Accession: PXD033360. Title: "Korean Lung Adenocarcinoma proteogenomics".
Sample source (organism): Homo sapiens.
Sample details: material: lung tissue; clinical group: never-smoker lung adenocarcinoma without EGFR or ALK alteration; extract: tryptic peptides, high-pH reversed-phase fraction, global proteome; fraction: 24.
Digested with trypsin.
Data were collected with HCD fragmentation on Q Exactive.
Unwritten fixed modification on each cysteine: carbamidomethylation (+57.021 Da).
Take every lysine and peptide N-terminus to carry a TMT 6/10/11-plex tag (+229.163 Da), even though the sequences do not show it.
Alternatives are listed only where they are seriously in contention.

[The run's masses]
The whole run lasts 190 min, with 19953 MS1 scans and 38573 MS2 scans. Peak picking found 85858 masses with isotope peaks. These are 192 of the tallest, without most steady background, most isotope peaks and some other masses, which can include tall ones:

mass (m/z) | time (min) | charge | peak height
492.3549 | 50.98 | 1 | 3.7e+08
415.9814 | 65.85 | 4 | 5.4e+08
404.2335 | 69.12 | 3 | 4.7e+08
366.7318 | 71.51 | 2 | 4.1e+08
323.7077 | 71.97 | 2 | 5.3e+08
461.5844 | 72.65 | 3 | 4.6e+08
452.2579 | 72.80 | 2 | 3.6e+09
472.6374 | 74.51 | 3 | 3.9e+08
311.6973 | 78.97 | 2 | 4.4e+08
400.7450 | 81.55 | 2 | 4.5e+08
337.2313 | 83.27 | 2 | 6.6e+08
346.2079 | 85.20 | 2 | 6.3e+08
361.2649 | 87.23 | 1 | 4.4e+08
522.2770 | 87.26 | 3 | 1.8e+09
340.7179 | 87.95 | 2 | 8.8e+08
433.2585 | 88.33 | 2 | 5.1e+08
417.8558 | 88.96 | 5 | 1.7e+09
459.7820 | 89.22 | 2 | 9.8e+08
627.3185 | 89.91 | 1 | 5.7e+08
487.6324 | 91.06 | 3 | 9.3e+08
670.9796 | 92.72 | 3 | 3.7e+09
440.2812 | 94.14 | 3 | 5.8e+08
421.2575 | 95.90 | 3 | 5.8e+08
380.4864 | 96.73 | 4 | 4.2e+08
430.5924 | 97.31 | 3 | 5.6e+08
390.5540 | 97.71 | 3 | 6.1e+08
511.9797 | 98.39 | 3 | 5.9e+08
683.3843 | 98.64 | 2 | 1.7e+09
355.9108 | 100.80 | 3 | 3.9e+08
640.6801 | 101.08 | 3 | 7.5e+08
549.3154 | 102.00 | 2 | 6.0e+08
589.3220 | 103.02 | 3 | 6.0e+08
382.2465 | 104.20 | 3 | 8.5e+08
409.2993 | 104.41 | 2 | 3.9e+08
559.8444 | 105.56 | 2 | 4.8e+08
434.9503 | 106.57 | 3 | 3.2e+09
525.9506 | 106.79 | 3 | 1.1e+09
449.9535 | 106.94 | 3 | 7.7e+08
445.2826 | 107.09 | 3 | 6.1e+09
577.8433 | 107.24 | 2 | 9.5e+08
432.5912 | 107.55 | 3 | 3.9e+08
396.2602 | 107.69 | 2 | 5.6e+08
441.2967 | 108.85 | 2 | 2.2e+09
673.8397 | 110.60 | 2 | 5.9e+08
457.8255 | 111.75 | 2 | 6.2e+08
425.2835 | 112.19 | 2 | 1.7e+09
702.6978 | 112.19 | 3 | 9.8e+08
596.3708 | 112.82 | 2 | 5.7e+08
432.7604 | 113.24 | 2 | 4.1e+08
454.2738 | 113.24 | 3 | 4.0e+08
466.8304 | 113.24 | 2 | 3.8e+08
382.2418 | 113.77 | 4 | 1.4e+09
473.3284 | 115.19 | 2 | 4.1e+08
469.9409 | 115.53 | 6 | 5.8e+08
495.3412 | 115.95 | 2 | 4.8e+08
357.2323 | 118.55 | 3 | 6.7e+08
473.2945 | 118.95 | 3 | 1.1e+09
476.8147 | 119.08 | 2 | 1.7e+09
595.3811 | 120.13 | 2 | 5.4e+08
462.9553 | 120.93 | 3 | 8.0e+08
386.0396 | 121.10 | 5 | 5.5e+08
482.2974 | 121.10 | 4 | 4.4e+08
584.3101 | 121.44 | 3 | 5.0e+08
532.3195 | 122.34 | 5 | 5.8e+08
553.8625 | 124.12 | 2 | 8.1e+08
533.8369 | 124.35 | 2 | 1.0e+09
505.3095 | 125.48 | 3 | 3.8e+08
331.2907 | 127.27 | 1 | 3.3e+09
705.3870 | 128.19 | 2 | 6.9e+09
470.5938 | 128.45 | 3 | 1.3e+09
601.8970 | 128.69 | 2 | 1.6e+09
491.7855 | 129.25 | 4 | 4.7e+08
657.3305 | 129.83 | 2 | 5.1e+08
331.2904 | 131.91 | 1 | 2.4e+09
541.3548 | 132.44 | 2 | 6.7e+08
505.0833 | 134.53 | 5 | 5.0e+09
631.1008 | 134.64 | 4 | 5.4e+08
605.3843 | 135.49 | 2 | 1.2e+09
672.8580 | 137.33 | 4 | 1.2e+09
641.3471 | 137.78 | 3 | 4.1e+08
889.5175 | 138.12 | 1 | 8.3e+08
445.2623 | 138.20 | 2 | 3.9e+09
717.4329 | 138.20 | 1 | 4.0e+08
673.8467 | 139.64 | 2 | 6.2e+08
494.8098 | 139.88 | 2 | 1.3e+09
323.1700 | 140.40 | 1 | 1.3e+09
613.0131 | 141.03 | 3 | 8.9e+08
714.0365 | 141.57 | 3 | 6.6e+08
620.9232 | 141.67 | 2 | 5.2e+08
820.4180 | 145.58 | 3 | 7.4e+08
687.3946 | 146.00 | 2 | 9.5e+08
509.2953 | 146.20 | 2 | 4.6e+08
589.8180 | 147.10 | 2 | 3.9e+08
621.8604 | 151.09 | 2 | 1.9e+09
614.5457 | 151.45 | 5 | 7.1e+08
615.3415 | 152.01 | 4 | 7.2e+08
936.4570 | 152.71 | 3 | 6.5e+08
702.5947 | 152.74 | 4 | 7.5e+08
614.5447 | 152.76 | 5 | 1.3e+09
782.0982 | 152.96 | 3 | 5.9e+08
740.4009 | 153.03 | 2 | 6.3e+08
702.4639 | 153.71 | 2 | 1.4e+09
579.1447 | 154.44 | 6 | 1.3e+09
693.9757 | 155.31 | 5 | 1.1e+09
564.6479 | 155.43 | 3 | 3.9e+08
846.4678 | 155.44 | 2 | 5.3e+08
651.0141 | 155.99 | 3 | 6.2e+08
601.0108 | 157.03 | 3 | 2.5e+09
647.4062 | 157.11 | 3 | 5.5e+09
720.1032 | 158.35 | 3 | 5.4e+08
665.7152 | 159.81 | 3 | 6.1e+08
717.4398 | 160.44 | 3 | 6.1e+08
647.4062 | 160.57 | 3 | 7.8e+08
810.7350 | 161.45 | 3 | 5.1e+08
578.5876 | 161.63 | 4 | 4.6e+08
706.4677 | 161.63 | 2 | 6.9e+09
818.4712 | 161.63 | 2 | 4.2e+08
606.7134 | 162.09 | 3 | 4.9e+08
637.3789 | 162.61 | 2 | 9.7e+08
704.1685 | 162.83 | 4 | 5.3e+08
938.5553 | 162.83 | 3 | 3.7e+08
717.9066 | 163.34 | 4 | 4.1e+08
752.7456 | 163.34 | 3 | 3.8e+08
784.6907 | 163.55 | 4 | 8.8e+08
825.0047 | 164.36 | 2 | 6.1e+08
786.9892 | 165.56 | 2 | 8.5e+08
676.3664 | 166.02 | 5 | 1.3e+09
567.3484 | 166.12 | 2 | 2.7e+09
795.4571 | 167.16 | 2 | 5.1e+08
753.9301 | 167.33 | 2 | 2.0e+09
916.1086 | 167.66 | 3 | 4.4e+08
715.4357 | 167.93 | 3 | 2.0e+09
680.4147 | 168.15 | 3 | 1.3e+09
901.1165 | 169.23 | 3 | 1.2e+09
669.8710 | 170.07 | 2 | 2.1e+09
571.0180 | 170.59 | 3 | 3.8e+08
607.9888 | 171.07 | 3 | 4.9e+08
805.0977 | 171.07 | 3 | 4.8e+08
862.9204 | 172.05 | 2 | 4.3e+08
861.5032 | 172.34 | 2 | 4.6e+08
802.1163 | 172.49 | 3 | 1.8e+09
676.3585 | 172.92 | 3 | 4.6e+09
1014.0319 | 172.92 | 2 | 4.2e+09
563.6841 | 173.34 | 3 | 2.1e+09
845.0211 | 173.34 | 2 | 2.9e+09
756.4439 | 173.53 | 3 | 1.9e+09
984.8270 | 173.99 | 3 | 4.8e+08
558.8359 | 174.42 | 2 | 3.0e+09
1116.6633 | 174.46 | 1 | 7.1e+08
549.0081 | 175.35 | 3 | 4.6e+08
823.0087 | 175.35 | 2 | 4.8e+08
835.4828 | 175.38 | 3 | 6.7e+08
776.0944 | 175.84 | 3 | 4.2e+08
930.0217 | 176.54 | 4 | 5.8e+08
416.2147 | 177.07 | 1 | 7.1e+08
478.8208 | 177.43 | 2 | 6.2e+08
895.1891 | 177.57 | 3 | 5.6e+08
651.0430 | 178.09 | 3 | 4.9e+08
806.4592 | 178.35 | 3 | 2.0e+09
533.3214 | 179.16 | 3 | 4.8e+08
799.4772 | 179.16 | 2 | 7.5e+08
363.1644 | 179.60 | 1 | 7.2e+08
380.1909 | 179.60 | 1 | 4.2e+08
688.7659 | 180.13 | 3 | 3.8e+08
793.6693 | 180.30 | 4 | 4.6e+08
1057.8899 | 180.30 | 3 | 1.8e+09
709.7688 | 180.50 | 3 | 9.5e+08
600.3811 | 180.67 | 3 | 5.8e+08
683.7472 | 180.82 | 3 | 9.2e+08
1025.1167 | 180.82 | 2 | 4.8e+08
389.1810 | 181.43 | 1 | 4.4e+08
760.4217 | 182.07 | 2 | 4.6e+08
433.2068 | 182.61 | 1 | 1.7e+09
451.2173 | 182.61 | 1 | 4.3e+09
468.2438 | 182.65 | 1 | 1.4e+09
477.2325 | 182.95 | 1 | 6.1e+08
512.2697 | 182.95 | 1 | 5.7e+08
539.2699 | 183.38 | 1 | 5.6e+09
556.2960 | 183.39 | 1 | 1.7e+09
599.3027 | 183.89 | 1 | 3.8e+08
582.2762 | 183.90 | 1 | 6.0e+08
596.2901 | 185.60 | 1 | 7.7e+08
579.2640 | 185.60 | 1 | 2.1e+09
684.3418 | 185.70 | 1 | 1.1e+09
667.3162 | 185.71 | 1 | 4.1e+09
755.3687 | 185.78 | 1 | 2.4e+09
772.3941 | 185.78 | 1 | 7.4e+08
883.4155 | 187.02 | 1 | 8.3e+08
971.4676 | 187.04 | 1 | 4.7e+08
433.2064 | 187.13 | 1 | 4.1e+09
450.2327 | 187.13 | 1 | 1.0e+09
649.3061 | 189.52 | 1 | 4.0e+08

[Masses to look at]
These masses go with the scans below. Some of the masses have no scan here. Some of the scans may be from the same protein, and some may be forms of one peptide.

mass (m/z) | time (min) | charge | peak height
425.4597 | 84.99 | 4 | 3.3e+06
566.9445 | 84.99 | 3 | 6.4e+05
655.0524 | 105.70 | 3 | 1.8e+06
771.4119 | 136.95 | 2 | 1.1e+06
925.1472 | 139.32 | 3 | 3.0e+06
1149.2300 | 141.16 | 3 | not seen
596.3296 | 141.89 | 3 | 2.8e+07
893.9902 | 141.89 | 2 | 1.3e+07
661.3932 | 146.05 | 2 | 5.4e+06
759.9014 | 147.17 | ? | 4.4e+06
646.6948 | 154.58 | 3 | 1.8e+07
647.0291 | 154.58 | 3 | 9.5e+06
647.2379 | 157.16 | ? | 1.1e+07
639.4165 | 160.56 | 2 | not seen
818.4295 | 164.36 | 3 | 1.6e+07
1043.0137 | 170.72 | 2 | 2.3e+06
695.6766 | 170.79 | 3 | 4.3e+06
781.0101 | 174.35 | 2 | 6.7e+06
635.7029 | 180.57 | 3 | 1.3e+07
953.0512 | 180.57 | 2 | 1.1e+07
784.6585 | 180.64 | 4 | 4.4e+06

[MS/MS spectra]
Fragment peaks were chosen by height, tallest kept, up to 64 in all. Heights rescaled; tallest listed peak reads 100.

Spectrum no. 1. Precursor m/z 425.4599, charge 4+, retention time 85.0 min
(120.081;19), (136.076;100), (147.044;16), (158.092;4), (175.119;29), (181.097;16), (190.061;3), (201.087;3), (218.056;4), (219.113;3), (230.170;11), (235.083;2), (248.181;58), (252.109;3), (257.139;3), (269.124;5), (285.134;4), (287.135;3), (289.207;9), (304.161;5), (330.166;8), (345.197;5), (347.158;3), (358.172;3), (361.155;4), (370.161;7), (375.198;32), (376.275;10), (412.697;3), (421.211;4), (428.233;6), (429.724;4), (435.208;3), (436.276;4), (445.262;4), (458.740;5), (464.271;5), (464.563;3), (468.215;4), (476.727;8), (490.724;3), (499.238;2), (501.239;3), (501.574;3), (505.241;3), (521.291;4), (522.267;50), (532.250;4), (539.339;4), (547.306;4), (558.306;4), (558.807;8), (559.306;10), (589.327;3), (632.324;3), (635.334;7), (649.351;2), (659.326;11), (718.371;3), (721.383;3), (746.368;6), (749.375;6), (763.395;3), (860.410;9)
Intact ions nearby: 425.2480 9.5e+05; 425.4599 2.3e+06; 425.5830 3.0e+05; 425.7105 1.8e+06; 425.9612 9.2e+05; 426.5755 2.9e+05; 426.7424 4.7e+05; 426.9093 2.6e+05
Peaks accounted for:
mz,ion
175.119,y1 +R
304.161,y2 +E
375.198,y3 +A
522.267,y4 +F
659.326,y5 +H
330.166,y5++
521.291,b2 +YQ
158.092,y1-NH3
287.135,y2-NH3
358.172,y3-NH3
505.241,y4-NH3
435.208,y7-H2O++
201.087,internal AE
219.113,internal FA
252.109,internal NH
257.139,internal HF-CO
285.134,internal HF
120.081,imm. F
136.076,imm. Y
230.170,cleaved tag
Proposed peptide: YQSFGNNHFAER (99%)
Source protein: UDP-glucuronosyltransferase 1A6 (UGT1A6, P19224)

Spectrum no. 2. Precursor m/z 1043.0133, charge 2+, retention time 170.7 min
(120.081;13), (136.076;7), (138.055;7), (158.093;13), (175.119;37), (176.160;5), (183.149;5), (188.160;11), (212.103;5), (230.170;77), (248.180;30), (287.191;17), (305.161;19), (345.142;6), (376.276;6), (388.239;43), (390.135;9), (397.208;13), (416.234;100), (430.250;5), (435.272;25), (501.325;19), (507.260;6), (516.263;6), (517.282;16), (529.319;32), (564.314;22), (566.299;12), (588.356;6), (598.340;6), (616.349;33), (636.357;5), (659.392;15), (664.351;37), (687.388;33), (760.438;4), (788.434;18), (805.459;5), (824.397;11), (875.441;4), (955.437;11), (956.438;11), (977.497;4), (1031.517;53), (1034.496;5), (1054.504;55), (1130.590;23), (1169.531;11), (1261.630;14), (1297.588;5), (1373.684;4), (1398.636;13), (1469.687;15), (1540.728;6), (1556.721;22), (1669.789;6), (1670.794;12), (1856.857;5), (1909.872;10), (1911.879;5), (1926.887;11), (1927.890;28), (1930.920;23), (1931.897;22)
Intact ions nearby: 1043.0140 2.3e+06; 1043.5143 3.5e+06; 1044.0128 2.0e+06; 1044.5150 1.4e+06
Peaks accounted for:
mz,ion
175.119,y1 +R
435.272,y3 +IF
564.314,y4 +E
824.397,y6 +ME
955.437,y7 +M
1054.504,y8 +V
1169.531,y9 +D
1297.588,y10 +Q
1398.636,y11 +T
1469.687,y12 +A
1556.721,y13 +S
1669.789,y14 +I
287.191,b1 +G
416.234,b2 +E
529.319,b3 +I
616.349,b4 +S
687.388,b5 +A
788.434,b6 +T
1031.517,b8 +QD
1130.590,b9 +V
1261.630,b10 +M
158.093,y1-NH3
305.161,y2-NH3
598.340,b4-H2O
388.239,a2
501.325,a3
588.356,a4
659.392,a5
760.438,a6
1034.496,p-NH3++
345.142,internal TQD
390.135,internal MEE
120.081,imm. F
230.170,cleaved tag
956.438,y7 M+1
1670.794,y14 M+1
Proposed peptide: GEISATQDVMMEEIFR (99%)
Source protein: Bleomycin hydrolase (BLMH, Q13867)

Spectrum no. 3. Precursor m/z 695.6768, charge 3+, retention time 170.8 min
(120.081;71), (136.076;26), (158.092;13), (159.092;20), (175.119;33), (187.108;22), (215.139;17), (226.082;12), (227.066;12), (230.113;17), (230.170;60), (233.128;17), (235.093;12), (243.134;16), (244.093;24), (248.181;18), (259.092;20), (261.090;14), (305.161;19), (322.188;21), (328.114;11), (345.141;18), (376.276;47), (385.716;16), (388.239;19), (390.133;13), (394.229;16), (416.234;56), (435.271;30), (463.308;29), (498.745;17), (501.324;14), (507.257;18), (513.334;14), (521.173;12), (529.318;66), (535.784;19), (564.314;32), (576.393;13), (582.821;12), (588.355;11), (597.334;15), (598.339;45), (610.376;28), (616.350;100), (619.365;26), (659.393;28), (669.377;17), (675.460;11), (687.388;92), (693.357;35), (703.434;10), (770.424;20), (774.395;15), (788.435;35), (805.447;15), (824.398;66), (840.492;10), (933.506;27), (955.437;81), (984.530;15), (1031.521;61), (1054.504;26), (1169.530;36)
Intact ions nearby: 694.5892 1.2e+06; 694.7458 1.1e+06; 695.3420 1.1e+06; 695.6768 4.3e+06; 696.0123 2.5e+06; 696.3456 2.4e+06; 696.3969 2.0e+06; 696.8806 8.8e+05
The same neutral mass as scan 2, at another charge and at about the same time. The peaks in common include that scan's b8, y1, y3, y4, y6, y7, y8 and y9.
Peaks accounted for:
mz,ion
175.119,y1 +R
322.188,y2 +F
435.271,y3 +I
564.314,y4 +E
693.357,y5 +E
824.398,y6 +M
955.437,y7 +M
1054.504,y8 +V
1169.530,y9 +D
416.234,b2 +GE
529.318,b3 +I
616.350,b4 +S
687.388,b5 +A
788.435,b6 +T
1031.521,b8 +QD
158.092,y1-NH3
305.161,y2-NH3
598.339,b4-H2O
669.377,b5-H2O
770.424,b6-H2O
388.239,a2
501.324,a3
588.355,a4
659.393,a5
215.139,internal EI-CO
230.113,internal TQ
243.134,internal EI
244.093,internal QD
259.092,internal EE
261.090,internal ME
345.141,internal TQD
390.133,internal MEE
521.173,internal MMEE
120.081,imm. F
230.170,cleaved tag
Proposed peptide: GEISATQDVMMEEIFR (99%)
Source protein: Bleomycin hydrolase (BLMH, Q13867)

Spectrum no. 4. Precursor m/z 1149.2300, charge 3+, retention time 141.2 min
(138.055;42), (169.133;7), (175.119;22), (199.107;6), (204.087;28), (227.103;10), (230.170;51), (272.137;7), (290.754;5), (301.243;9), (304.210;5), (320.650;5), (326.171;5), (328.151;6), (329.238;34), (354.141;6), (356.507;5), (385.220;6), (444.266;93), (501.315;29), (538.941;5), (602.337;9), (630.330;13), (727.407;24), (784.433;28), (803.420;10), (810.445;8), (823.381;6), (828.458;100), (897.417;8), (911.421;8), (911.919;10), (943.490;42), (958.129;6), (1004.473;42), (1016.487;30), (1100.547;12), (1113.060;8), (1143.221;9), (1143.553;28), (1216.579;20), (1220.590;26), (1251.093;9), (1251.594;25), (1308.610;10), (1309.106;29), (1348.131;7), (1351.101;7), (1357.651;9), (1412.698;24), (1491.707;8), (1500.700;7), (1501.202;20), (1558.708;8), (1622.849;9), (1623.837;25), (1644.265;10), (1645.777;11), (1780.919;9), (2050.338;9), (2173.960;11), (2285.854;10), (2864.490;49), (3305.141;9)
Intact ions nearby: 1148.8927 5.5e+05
Peaks accounted for:
mz,ion
175.119,y1 +R
501.315,y4 +VLN
727.407,y6 +PE
828.458,y7 +T
943.490,y8 +D
1216.579,y11 +SAD
1412.698,y13 +PV
1622.849,y15 +PL
1780.919,y17 +SA
1220.590,y23++
1500.700,y29++
329.238,b1 +V
444.266,b2 +D
630.330,b4 +GE
1004.473,b8
911.421,b16++
1016.487,b18++ +PL
1251.093,b23++
1308.610,b24++ +D
272.137,y2-NH3
385.220,y3-NH3
810.445,y7-H2O
1491.707,y29-H2O++
823.381,b14-H2O++
301.243,a1
602.337,a4
199.107,internal TP
227.103,internal PE
326.171,internal PEV
328.151,internal TPE
230.170,cleaved tag
911.919,b16++ M+1
1251.594,b23++ M+1
1309.106,b24++ M+1
1501.202,y29++ M+1
Proposed peptide: VDGETASDSESRAESAPLPVSADDTPEVLNR via the M+2 peak (90%)
Source protein: Phosphatidate cytidylyltransferase 2 (CDS2, O95674)

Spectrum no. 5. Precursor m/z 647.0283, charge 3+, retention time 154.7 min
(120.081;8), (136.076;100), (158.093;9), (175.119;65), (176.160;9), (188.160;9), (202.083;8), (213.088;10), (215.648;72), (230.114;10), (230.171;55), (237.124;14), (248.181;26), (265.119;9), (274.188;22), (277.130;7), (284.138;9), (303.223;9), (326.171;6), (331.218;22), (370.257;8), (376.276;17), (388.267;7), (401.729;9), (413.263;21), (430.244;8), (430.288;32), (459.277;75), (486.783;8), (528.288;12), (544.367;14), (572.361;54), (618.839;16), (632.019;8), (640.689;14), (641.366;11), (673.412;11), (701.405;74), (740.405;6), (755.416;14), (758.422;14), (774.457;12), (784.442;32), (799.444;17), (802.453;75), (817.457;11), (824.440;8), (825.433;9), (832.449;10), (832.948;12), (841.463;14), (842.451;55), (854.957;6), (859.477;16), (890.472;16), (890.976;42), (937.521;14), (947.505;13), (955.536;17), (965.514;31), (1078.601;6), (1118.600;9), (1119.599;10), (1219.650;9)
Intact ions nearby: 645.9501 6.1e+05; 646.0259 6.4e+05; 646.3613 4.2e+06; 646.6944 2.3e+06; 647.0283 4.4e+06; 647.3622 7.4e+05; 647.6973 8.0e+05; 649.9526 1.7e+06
Peaks accounted for:
mz,ion
175.119,y1 +R
274.188,y2 +V
430.288,y3 +R
215.648,y3++
859.477,y7
430.244,y7++
486.783,y8++ +I
618.839,y10++ +TY
331.218,b1 +T
459.277,b2 +Q
572.361,b3 +L
701.405,b4 +E
802.453,b5 +T
965.514,b6 +Y
1078.601,b7 +I
832.449,b12++
158.093,y1-NH3
413.263,y3-NH3
528.288,y4-NH3
755.416,y6-NH3
841.463,y7-H2O
842.451,y7-NH3
955.536,y8-NH3
1118.600,y9-NH3
1219.650,y10-NH3
784.442,b5-H2O
947.505,b6-H2O
303.223,a1
544.367,a3
673.412,a4
774.457,a5
937.521,a6
640.689,p-NH3+++
202.083,internal SN
237.124,internal TY-CO
265.119,internal TY
136.076,imm. Y
230.171,cleaved tag
832.948,b12++ M+1
1119.599,y9-NH3 M+1
Proposed peptide: TQLETYISNLDRVR via the M+2 peak (99%)
Source protein: Polypeptide N-acetylgalactosaminyltransferase 4 (GALNT4, Q8N4A0)

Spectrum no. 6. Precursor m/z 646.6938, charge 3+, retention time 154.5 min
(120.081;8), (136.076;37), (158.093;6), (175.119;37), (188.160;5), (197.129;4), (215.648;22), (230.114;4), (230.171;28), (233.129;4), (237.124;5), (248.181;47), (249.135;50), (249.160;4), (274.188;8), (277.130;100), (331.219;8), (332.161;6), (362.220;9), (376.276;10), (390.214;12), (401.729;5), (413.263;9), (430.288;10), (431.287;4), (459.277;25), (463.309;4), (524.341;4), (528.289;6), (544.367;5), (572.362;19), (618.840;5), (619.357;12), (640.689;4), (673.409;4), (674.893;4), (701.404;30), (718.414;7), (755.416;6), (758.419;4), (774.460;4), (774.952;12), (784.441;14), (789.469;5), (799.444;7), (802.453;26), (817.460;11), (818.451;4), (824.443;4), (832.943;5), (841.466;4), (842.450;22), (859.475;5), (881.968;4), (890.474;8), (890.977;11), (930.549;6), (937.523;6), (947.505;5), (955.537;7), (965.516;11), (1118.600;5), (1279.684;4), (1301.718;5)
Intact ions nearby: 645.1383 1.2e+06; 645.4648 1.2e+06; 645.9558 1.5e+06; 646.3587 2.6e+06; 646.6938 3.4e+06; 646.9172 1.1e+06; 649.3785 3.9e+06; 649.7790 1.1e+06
Peaks accounted for:
mz,ion
175.119,y1 +R
274.188,y2 +V
430.288,y3 +R
215.648,y3++
859.475,y7
618.840,y10++ +TYI
331.219,b1 +T
459.277,b2 +Q
572.362,b3 +L
701.404,b4 +E
802.453,b5 +T
965.516,b6 +Y
1279.684,b9 +ISN
158.093,y1-NH3
413.263,y3-NH3
528.289,y4-NH3
755.416,y6-NH3
841.466,y7-H2O
842.450,y7-NH3
955.537,y8-NH3
1118.600,y9-NH3
784.441,b5-H2O
947.505,b6-H2O
431.287,a2
544.367,a3
673.409,a4
774.460,a5
937.523,a6
640.689,p-NH3+++
136.076,imm. Y
230.171,cleaved tag
Proposed peptide: TQLETYISNLDRVR via the M+1 peak (99%)
Source protein: Polypeptide N-acetylgalactosaminyltransferase 4 (GALNT4, Q8N4A0)

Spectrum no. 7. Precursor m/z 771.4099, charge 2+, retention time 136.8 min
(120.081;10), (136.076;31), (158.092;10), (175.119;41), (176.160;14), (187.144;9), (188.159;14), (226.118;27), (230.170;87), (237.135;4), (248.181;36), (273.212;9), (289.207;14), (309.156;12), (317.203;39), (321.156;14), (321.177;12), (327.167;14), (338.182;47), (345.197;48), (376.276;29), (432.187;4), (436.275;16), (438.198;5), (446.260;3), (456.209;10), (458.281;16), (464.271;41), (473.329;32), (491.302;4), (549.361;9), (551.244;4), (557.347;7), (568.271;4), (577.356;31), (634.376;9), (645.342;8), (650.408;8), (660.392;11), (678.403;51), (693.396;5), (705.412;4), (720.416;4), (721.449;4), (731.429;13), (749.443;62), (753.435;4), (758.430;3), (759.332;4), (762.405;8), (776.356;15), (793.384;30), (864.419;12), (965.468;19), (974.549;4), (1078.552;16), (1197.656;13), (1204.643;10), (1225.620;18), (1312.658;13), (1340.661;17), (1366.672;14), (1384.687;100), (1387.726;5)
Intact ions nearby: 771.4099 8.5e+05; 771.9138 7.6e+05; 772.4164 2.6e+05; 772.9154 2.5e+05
Peaks accounted for:
mz,ion
175.119,y1 +R
338.182,y2 +Y
568.271,y4 +TE
793.384,y6 +PQ
864.419,y7 +A
965.468,y8 +T
1078.552,y9 +L
1225.620,y10 +F
317.203,b1 +S
464.271,b2 +F
577.356,b3 +L
678.403,b4 +T
749.443,b5 +A
974.549,b7 +PQ
1204.643,b9 +TE
158.092,y1-NH3
321.156,y2-NH3
551.244,y4-NH3
776.356,y6-NH3
446.260,b2-H2O
660.392,b4-H2O
731.429,b5-H2O
289.207,a1
436.275,a2
549.361,a3
650.408,a4
721.449,a5
762.405,p-H2O++
226.118,internal PQ
309.156,internal PQT-H2O
327.167,internal PQT
456.209,internal PQTE
120.081,imm. F
136.076,imm. Y
230.170,cleaved tag
Proposed peptide: SFLTAPQTEYR (99%)
Source protein: UDP-glucuronosyltransferase 1A6 (UGT1A6, P19224)

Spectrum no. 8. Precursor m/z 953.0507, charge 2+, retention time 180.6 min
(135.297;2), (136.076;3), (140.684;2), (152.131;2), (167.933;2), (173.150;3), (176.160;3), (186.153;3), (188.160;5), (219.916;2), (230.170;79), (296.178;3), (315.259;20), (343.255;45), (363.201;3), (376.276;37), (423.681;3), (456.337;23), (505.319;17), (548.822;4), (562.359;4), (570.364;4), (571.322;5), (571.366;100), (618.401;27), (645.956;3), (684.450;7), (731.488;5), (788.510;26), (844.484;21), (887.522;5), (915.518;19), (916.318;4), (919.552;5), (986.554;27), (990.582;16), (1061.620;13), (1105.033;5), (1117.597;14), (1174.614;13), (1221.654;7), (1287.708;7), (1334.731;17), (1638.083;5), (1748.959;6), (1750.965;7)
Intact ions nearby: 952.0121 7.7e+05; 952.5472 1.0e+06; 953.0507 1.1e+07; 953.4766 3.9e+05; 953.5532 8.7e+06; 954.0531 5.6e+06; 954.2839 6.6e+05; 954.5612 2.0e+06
Peaks accounted for:
mz,ion
376.276,y1 +K
505.319,y2 +E
618.401,y3 +L
731.488,y4 +L
788.510,y5 +G
919.552,y6 +M
990.582,y7 +A
1061.620,y8 +A
1221.654,y9 +C
1334.731,y10 +I
343.255,b1 +L
456.337,b2 +L
571.366,b3 +D
684.450,b4 +I
844.484,b5 +C
915.518,b6 +A
986.554,b7 +A
1117.597,b8 +M
1174.614,b9 +G
1287.708,b10 +L
315.259,a1
887.522,a6
230.170,cleaved tag
Proposed peptide: LLDICAAMGLLEK (99%)
Source protein: Probable bifunctional dTTP/UTP pyrophosphatase/methyltransferase protein (ASMTL, O95671)

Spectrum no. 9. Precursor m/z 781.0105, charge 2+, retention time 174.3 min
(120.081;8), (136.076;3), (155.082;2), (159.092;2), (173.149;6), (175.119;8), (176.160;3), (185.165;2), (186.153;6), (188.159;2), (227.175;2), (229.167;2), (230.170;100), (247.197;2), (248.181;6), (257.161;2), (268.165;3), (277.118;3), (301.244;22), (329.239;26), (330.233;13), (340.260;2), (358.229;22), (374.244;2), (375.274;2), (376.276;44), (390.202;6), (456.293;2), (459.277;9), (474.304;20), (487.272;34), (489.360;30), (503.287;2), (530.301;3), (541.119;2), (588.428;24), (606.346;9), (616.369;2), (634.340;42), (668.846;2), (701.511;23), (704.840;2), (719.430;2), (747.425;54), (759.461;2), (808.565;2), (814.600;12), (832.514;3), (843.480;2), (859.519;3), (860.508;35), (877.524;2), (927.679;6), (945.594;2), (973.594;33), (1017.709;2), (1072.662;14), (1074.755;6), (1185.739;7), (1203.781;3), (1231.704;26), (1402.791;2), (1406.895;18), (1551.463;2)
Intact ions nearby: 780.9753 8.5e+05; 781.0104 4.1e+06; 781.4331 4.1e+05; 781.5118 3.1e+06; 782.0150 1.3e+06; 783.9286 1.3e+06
Peaks accounted for:
mz,ion
376.276,y1 +K
489.360,y2 +I
588.428,y3 +V
701.511,y4 +L
814.600,y5 +I
927.679,y6 +L
1074.755,y7 +F
1203.781,y8 +E
358.229,b1 +Q
487.272,b2 +E
634.340,b3 +F
747.425,b4 +L
860.508,b5 +I
973.594,b6 +L
1072.662,b7 +V
1185.739,b8 +I
843.480,b5-NH3
330.233,a1
459.277,a2
606.346,a3
719.430,a4
832.514,a5
945.594,a6
227.175,internal LI
277.118,internal EF
340.260,internal LIL
374.244,internal FLI
390.202,internal EFL
503.287,internal EFLI
120.081,imm. F
230.170,cleaved tag
Proposed peptide: QEFLILVIK (99%)
Source protein: Protein S100-A8 (S100A8, P05109)

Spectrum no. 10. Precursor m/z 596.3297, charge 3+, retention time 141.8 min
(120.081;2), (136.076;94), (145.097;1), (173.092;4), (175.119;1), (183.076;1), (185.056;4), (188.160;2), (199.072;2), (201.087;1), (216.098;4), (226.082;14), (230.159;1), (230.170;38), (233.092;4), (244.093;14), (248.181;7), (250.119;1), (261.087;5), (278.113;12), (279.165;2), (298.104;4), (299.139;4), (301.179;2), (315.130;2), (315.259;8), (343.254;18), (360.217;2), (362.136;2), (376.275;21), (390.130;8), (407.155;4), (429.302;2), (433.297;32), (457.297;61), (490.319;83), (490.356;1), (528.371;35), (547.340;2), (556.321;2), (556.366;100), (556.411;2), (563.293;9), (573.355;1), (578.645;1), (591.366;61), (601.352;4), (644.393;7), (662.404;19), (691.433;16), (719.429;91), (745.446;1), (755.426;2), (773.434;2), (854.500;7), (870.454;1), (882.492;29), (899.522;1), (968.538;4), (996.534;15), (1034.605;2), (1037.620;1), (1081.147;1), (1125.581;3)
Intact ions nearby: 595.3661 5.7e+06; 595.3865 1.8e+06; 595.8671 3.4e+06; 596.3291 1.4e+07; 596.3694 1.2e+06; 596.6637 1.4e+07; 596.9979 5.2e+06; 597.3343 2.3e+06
Peaks accounted for:
mz,ion
376.275,y1 +K
433.297,y2 +G
490.319,y3 +G
591.366,y4 +T
662.404,y5 +A
343.254,b1 +I
457.297,b2 +N
556.366,b3 +V
719.429,b4 +Y
882.492,b5 +Y
996.534,b6 +N
1125.581,b7 +E
573.355,y4-H2O
644.393,y5-H2O
773.434,y6-H2O
315.259,a1
429.302,a2
528.371,a3
691.433,a4
854.500,a5
968.538,a6
145.097,internal AT-CO
173.092,internal AT
183.076,internal EA-H2O
201.087,internal EA
216.098,internal TGG
226.082,internal NE-H2O
244.093,internal NE
250.119,internal YN-CO
278.113,internal YN
315.130,internal NEA
407.155,internal YNE
136.076,imm. Y
230.170,cleaved tag
Proposed peptide: INVYYNEATGGK (99%)
Source protein: Tubulin beta-4B chain (TUBB4B, P68371)

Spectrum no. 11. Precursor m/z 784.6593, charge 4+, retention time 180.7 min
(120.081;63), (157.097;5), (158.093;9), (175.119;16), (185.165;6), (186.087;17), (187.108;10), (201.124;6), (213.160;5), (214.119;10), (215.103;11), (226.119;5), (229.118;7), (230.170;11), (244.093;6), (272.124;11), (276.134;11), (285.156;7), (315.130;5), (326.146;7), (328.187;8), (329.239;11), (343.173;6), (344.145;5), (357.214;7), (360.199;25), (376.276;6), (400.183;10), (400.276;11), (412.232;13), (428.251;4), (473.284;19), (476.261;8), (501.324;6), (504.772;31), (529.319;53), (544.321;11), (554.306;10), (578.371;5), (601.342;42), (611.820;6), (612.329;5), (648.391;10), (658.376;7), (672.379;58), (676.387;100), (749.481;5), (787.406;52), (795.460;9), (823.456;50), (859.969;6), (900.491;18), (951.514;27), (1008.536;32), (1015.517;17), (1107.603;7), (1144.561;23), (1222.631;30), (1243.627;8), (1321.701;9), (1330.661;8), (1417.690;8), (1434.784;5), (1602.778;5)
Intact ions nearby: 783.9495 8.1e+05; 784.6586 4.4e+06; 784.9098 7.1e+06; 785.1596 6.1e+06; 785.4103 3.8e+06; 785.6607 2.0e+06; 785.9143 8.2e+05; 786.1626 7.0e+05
Peaks accounted for:
mz,ion
175.119,y1 +R
360.199,y3 +GQ
473.284,y4 +I
544.321,y5 +A
601.342,y6 +G
672.379,y7 +A
787.406,y8 +D
900.491,y9 +I
1015.517,y10 +D
1144.561,y11 +E
1243.627,y12 +V
1330.661,y13 +S
1417.690,y14 +S
1602.778,y16 +NA
329.239,b1 +V
400.276,b2 +A
529.319,b3 +E
676.387,b4 +F
823.456,b5 +F
951.514,b6 +Q
1008.536,b7 +G
1107.603,b8 +V
1222.631,b9 +D
1321.701,b10 +V
1434.784,b11 +I
158.093,y1-NH3
343.173,y3-NH3
658.376,b4-H2O
501.324,a3
648.391,a4
795.460,a5
157.097,internal GV
185.165,internal VI-CO
186.087,internal QG
187.108,internal SV
201.124,internal VE-CO
213.160,internal VI
214.119,internal VN
215.103,internal VD
229.118,internal VE
244.093,internal DAG
272.124,internal GVD
276.134,internal FQ
285.156,internal QGV
315.130,internal DAGA
328.187,internal DVI
344.145,internal VED
400.183,internal QGVD
120.081,imm. F
230.170,cleaved tag
Proposed peptide: VAEFFQGVDVIVNASSVEDIDAGAIGQR (99%)
Source protein: Drebrin (DBN1, Q16643)

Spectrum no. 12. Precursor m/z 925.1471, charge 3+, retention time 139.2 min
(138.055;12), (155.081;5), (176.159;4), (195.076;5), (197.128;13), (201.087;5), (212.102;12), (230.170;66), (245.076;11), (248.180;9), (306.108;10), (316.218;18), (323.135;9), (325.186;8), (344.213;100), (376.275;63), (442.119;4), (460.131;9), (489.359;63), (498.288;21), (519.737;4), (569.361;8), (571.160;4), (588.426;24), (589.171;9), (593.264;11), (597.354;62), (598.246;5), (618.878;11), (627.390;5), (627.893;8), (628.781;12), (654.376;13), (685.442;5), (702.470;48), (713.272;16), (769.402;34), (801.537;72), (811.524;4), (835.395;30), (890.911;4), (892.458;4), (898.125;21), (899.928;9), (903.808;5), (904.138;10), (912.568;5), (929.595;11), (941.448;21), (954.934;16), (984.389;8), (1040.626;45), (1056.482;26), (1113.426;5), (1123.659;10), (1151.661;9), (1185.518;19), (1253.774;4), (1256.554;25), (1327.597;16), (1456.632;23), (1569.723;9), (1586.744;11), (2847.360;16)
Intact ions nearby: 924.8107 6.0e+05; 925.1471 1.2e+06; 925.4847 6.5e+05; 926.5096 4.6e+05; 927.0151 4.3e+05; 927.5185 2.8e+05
Peaks accounted for:
mz,ion
376.275,y1 +K
489.359,y2 +L
588.426,y3 +V
702.470,y4 +N
801.537,y5 +V
929.595,y6 +Q
344.213,b1 +N
498.288,b3 +PG
597.354,b4 +V
654.376,b5 +G
769.402,b6 +N(deam)
941.448,b8 +GD
1056.482,b9 +D
1185.518,b10 +E
1256.554,b11 +A
1327.597,b12 +A
1456.632,b13 +E
1569.723,b14 +L
685.442,y4-NH3
912.568,y6-NH3
1040.626,y7-NH3
1253.774,y9-CH4SO
316.218,a1
569.361,a4
903.808,p-CH4SO+++
155.081,internal PG
201.087,internal EA
245.076,internal DE
230.170,cleaved tag
904.138,p-CH4SO+++ M+1
Proposed peptide: NPGVGN(deam)GDDEAAELM(ox)QQVNVLK (90%)
Source protein: Microtubule-associated protein RP/EB family member 1 (MAPRE1, Q15691)

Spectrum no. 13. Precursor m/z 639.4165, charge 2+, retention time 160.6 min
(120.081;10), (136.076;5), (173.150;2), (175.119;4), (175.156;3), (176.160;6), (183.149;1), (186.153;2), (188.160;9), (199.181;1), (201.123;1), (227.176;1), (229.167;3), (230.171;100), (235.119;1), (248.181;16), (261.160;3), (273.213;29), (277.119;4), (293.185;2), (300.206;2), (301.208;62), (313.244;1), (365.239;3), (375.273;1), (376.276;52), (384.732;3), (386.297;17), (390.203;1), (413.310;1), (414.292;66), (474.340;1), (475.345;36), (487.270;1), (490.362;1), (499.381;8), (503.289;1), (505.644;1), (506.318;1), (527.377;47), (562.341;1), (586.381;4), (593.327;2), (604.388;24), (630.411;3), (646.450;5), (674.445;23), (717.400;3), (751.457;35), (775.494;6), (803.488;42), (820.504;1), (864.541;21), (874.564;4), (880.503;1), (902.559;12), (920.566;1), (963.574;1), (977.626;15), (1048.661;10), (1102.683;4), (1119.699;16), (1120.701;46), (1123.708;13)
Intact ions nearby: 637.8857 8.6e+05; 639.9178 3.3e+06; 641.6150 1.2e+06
Peaks accounted for:
mz,ion
376.276,y1 +K
475.345,y2 +V
604.388,y3 +E
751.457,y4 +F
864.541,y5 +L
977.626,y6 +L
301.208,b1 +A
414.292,b2 +L
527.377,b3 +L
674.445,b4 +F
803.488,b5 +E
902.559,b6 +V
586.381,y3-H2O
273.213,a1
386.297,a2
499.381,a3
646.450,a4
775.494,a5
874.564,a6
630.411,p-H2O++
199.181,internal LL-CO
227.176,internal LL
261.160,internal LF
277.119,internal FE
390.203,internal LFE
503.289,internal LLFE
120.081,imm. F
230.171,cleaved tag
Proposed peptide: ALLFEVK (99%)
Source protein: Nucleoside diphosphate phosphatase ENTPD5 (ENTPD5, O75356)

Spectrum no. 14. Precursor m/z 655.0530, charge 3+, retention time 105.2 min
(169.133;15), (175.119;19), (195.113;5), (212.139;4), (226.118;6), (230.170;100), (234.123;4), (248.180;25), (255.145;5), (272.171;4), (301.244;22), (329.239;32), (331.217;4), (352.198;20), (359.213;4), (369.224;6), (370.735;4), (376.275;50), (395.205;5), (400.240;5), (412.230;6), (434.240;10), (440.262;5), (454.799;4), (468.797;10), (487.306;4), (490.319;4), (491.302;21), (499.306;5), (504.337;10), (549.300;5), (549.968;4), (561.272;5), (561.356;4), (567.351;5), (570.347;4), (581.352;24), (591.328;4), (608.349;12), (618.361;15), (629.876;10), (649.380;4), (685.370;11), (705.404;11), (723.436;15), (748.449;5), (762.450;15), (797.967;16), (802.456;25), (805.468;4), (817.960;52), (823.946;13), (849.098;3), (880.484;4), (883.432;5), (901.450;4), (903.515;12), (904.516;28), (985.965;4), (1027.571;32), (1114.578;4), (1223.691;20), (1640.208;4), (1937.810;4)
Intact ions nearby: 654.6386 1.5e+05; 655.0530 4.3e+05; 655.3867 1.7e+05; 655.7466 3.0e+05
Peaks accounted for:
mz,ion
175.119,y1 +R
272.171,y2 +P
369.224,y3 +P
440.262,y4 +A
608.349,y6 +PA
705.404,y7 +P
802.456,y8 +P
1027.571,y10 +PQ
1223.691,y12 +PV
817.960,y16++
329.239,b1 +V
370.735,b5++
468.797,b7++ +PV
581.352,b9++ +PQ
629.876,b10++ +P
762.450,b13++ +PPA
797.967,b14++ +A
255.145,y2-NH3
352.198,y3-NH3
591.328,y6-NH3
723.436,b5-NH3
301.244,a1
649.380,p-NH3+++
195.113,internal PP
226.118,internal PQ
412.230,internal PSAR
434.240,internal PPPAA
230.170,cleaved tag
Proposed peptide: VPSARPVPQPPPAAPPR (99%)
Source protein: Angiopoietin-related protein 2 (ANGPTL2, Q9UKU9)

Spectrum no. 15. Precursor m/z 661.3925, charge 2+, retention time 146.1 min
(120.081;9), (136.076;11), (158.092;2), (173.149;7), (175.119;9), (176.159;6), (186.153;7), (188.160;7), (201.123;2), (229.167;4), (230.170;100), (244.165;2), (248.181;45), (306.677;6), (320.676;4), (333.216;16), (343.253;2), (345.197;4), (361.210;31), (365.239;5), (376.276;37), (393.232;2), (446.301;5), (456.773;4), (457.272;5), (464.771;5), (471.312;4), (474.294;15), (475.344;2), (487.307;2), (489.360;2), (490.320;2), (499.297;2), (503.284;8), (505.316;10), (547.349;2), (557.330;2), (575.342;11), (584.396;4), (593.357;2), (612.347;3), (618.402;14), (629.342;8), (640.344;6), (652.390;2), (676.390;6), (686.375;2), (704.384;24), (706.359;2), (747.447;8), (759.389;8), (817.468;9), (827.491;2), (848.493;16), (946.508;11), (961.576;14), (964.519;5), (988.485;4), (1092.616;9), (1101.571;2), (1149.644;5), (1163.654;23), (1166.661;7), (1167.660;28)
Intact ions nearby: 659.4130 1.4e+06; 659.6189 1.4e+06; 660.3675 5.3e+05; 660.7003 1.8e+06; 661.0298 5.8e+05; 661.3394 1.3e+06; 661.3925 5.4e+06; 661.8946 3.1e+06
Peaks accounted for:
mz,ion
376.276,y1 +K
505.316,y2 +E
618.402,y3 +L
747.447,y4 +E
848.493,y5 +T
961.576,y6 +L
361.210,b1 +M
474.294,b2 +L
575.342,b3 +T
704.384,b4 +E
817.468,b5 +L
946.508,b6 +E
487.307,y2-H2O
557.330,b3-H2O
686.375,b4-H2O
333.216,a1
446.301,a2
547.349,a3
676.390,a4
652.390,p-H2O++
230.170,cleaved tag
Proposed peptide: MLTELEK (99%)
Source protein: Protein S100-A8 (S100A8, P05109)

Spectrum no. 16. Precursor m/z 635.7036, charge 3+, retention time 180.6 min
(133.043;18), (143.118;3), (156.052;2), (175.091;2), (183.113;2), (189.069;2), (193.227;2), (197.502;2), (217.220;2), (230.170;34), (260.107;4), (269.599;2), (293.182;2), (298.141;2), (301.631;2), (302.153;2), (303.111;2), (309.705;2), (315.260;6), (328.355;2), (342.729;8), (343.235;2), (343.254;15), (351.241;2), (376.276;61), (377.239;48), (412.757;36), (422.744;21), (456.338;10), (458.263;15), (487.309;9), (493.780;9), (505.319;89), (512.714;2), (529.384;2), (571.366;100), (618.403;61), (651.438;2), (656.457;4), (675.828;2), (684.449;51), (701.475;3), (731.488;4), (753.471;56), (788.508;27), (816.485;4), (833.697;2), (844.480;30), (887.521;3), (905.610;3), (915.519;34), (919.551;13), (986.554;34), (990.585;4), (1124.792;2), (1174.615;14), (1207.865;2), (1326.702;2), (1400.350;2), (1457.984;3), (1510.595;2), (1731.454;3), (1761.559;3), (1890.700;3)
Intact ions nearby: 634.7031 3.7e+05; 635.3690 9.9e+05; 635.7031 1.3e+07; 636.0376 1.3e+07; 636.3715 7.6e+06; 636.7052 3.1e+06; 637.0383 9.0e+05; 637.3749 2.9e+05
The same neutral mass as scan 8, at another charge and at about the same time. The peaks in common include scan 8's b9, y1, y2, y3, y4, y5, y6 and y7.
Peaks accounted for:
mz,ion
376.276,y1 +K
505.319,y2 +E
618.403,y3 +L
309.705,y3++
731.488,y4 +L
788.508,y5 +G
919.551,y6 +M
990.585,y7 +A
343.254,b1 +L
456.338,b2 +L
571.366,b3 +D
684.449,b4 +I
844.480,b5 +C
915.519,b6 +A
986.554,b7 +A
1174.615,b9 +MG
487.309,y2-H2O
315.260,a1
656.457,a4
816.485,a5
887.521,a6
189.069,internal MG
260.107,internal AMG
302.153,internal MGL
303.111,internal CAA
133.043,imm. C(cam)
230.170,cleaved tag
Proposed peptide: LLDICAAMGLLEK (99%)
Source protein: Probable bifunctional dTTP/UTP pyrophosphatase/methyltransferase protein (ASMTL, O95671)

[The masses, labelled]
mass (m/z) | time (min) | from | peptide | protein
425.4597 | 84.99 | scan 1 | YQSFGNNHFAER | UGT1A6
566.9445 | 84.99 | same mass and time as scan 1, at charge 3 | YQSFGNNHFAER | UGT1A6
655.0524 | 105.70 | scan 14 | VPSARPVPQPPPAAPPR | ANGPTL2
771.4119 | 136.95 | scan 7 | SFLTAPQTEYR | UGT1A6
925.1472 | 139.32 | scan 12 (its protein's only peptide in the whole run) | NPGVGN(deam)GDDEAAELM(ox)QQVNVLK | MAPRE1 (rests on one peptide)
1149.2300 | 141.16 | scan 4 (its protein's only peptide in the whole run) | VDGETASDSESRAESAPLPVSADDTPEVLNR via the M+2 peak | CDS2 (rests on one peptide)
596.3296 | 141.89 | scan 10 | INVYYNEATGGK | TUBB4B
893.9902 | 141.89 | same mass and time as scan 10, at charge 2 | INVYYNEATGGK | TUBB4B
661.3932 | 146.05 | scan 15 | MLTELEK | S100A8
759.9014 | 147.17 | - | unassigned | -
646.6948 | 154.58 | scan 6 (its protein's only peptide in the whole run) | TQLETYISNLDRVR via the M+1 peak | GALNT4 (rests on one peptide)
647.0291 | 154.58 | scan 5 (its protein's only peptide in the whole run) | TQLETYISNLDRVR via the M+2 peak | GALNT4 (rests on one peptide)
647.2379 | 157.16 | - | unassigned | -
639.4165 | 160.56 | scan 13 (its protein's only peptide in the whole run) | ALLFEVK | ENTPD5 (rests on one peptide)
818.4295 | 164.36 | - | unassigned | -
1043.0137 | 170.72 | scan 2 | GEISATQDVMMEEIFR | BLMH
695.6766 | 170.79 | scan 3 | GEISATQDVMMEEIFR | BLMH
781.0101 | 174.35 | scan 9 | QEFLILVIK | S100A8
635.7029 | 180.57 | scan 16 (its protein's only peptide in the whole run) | LLDICAAMGLLEK | ASMTL (rests on one peptide)
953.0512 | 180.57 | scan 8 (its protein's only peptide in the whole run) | LLDICAAMGLLEK | ASMTL (rests on one peptide)
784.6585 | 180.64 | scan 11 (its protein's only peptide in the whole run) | VAEFFQGVDVIVNASSVEDIDAGAIGQR | DBN1 (rests on one peptide)

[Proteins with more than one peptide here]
- Scans 1 and 7: 2 peptides of UDP-glucuronosyltransferase 1A6 (UGT1A6, P19224). These scans cover residues 91-113 of its 532 residues.
- Scans 9 and 15: 2 peptides of Protein S100-A8 (S100A8, P05109). These scans cover residues 1-7 and 69-77 of its 93 residues.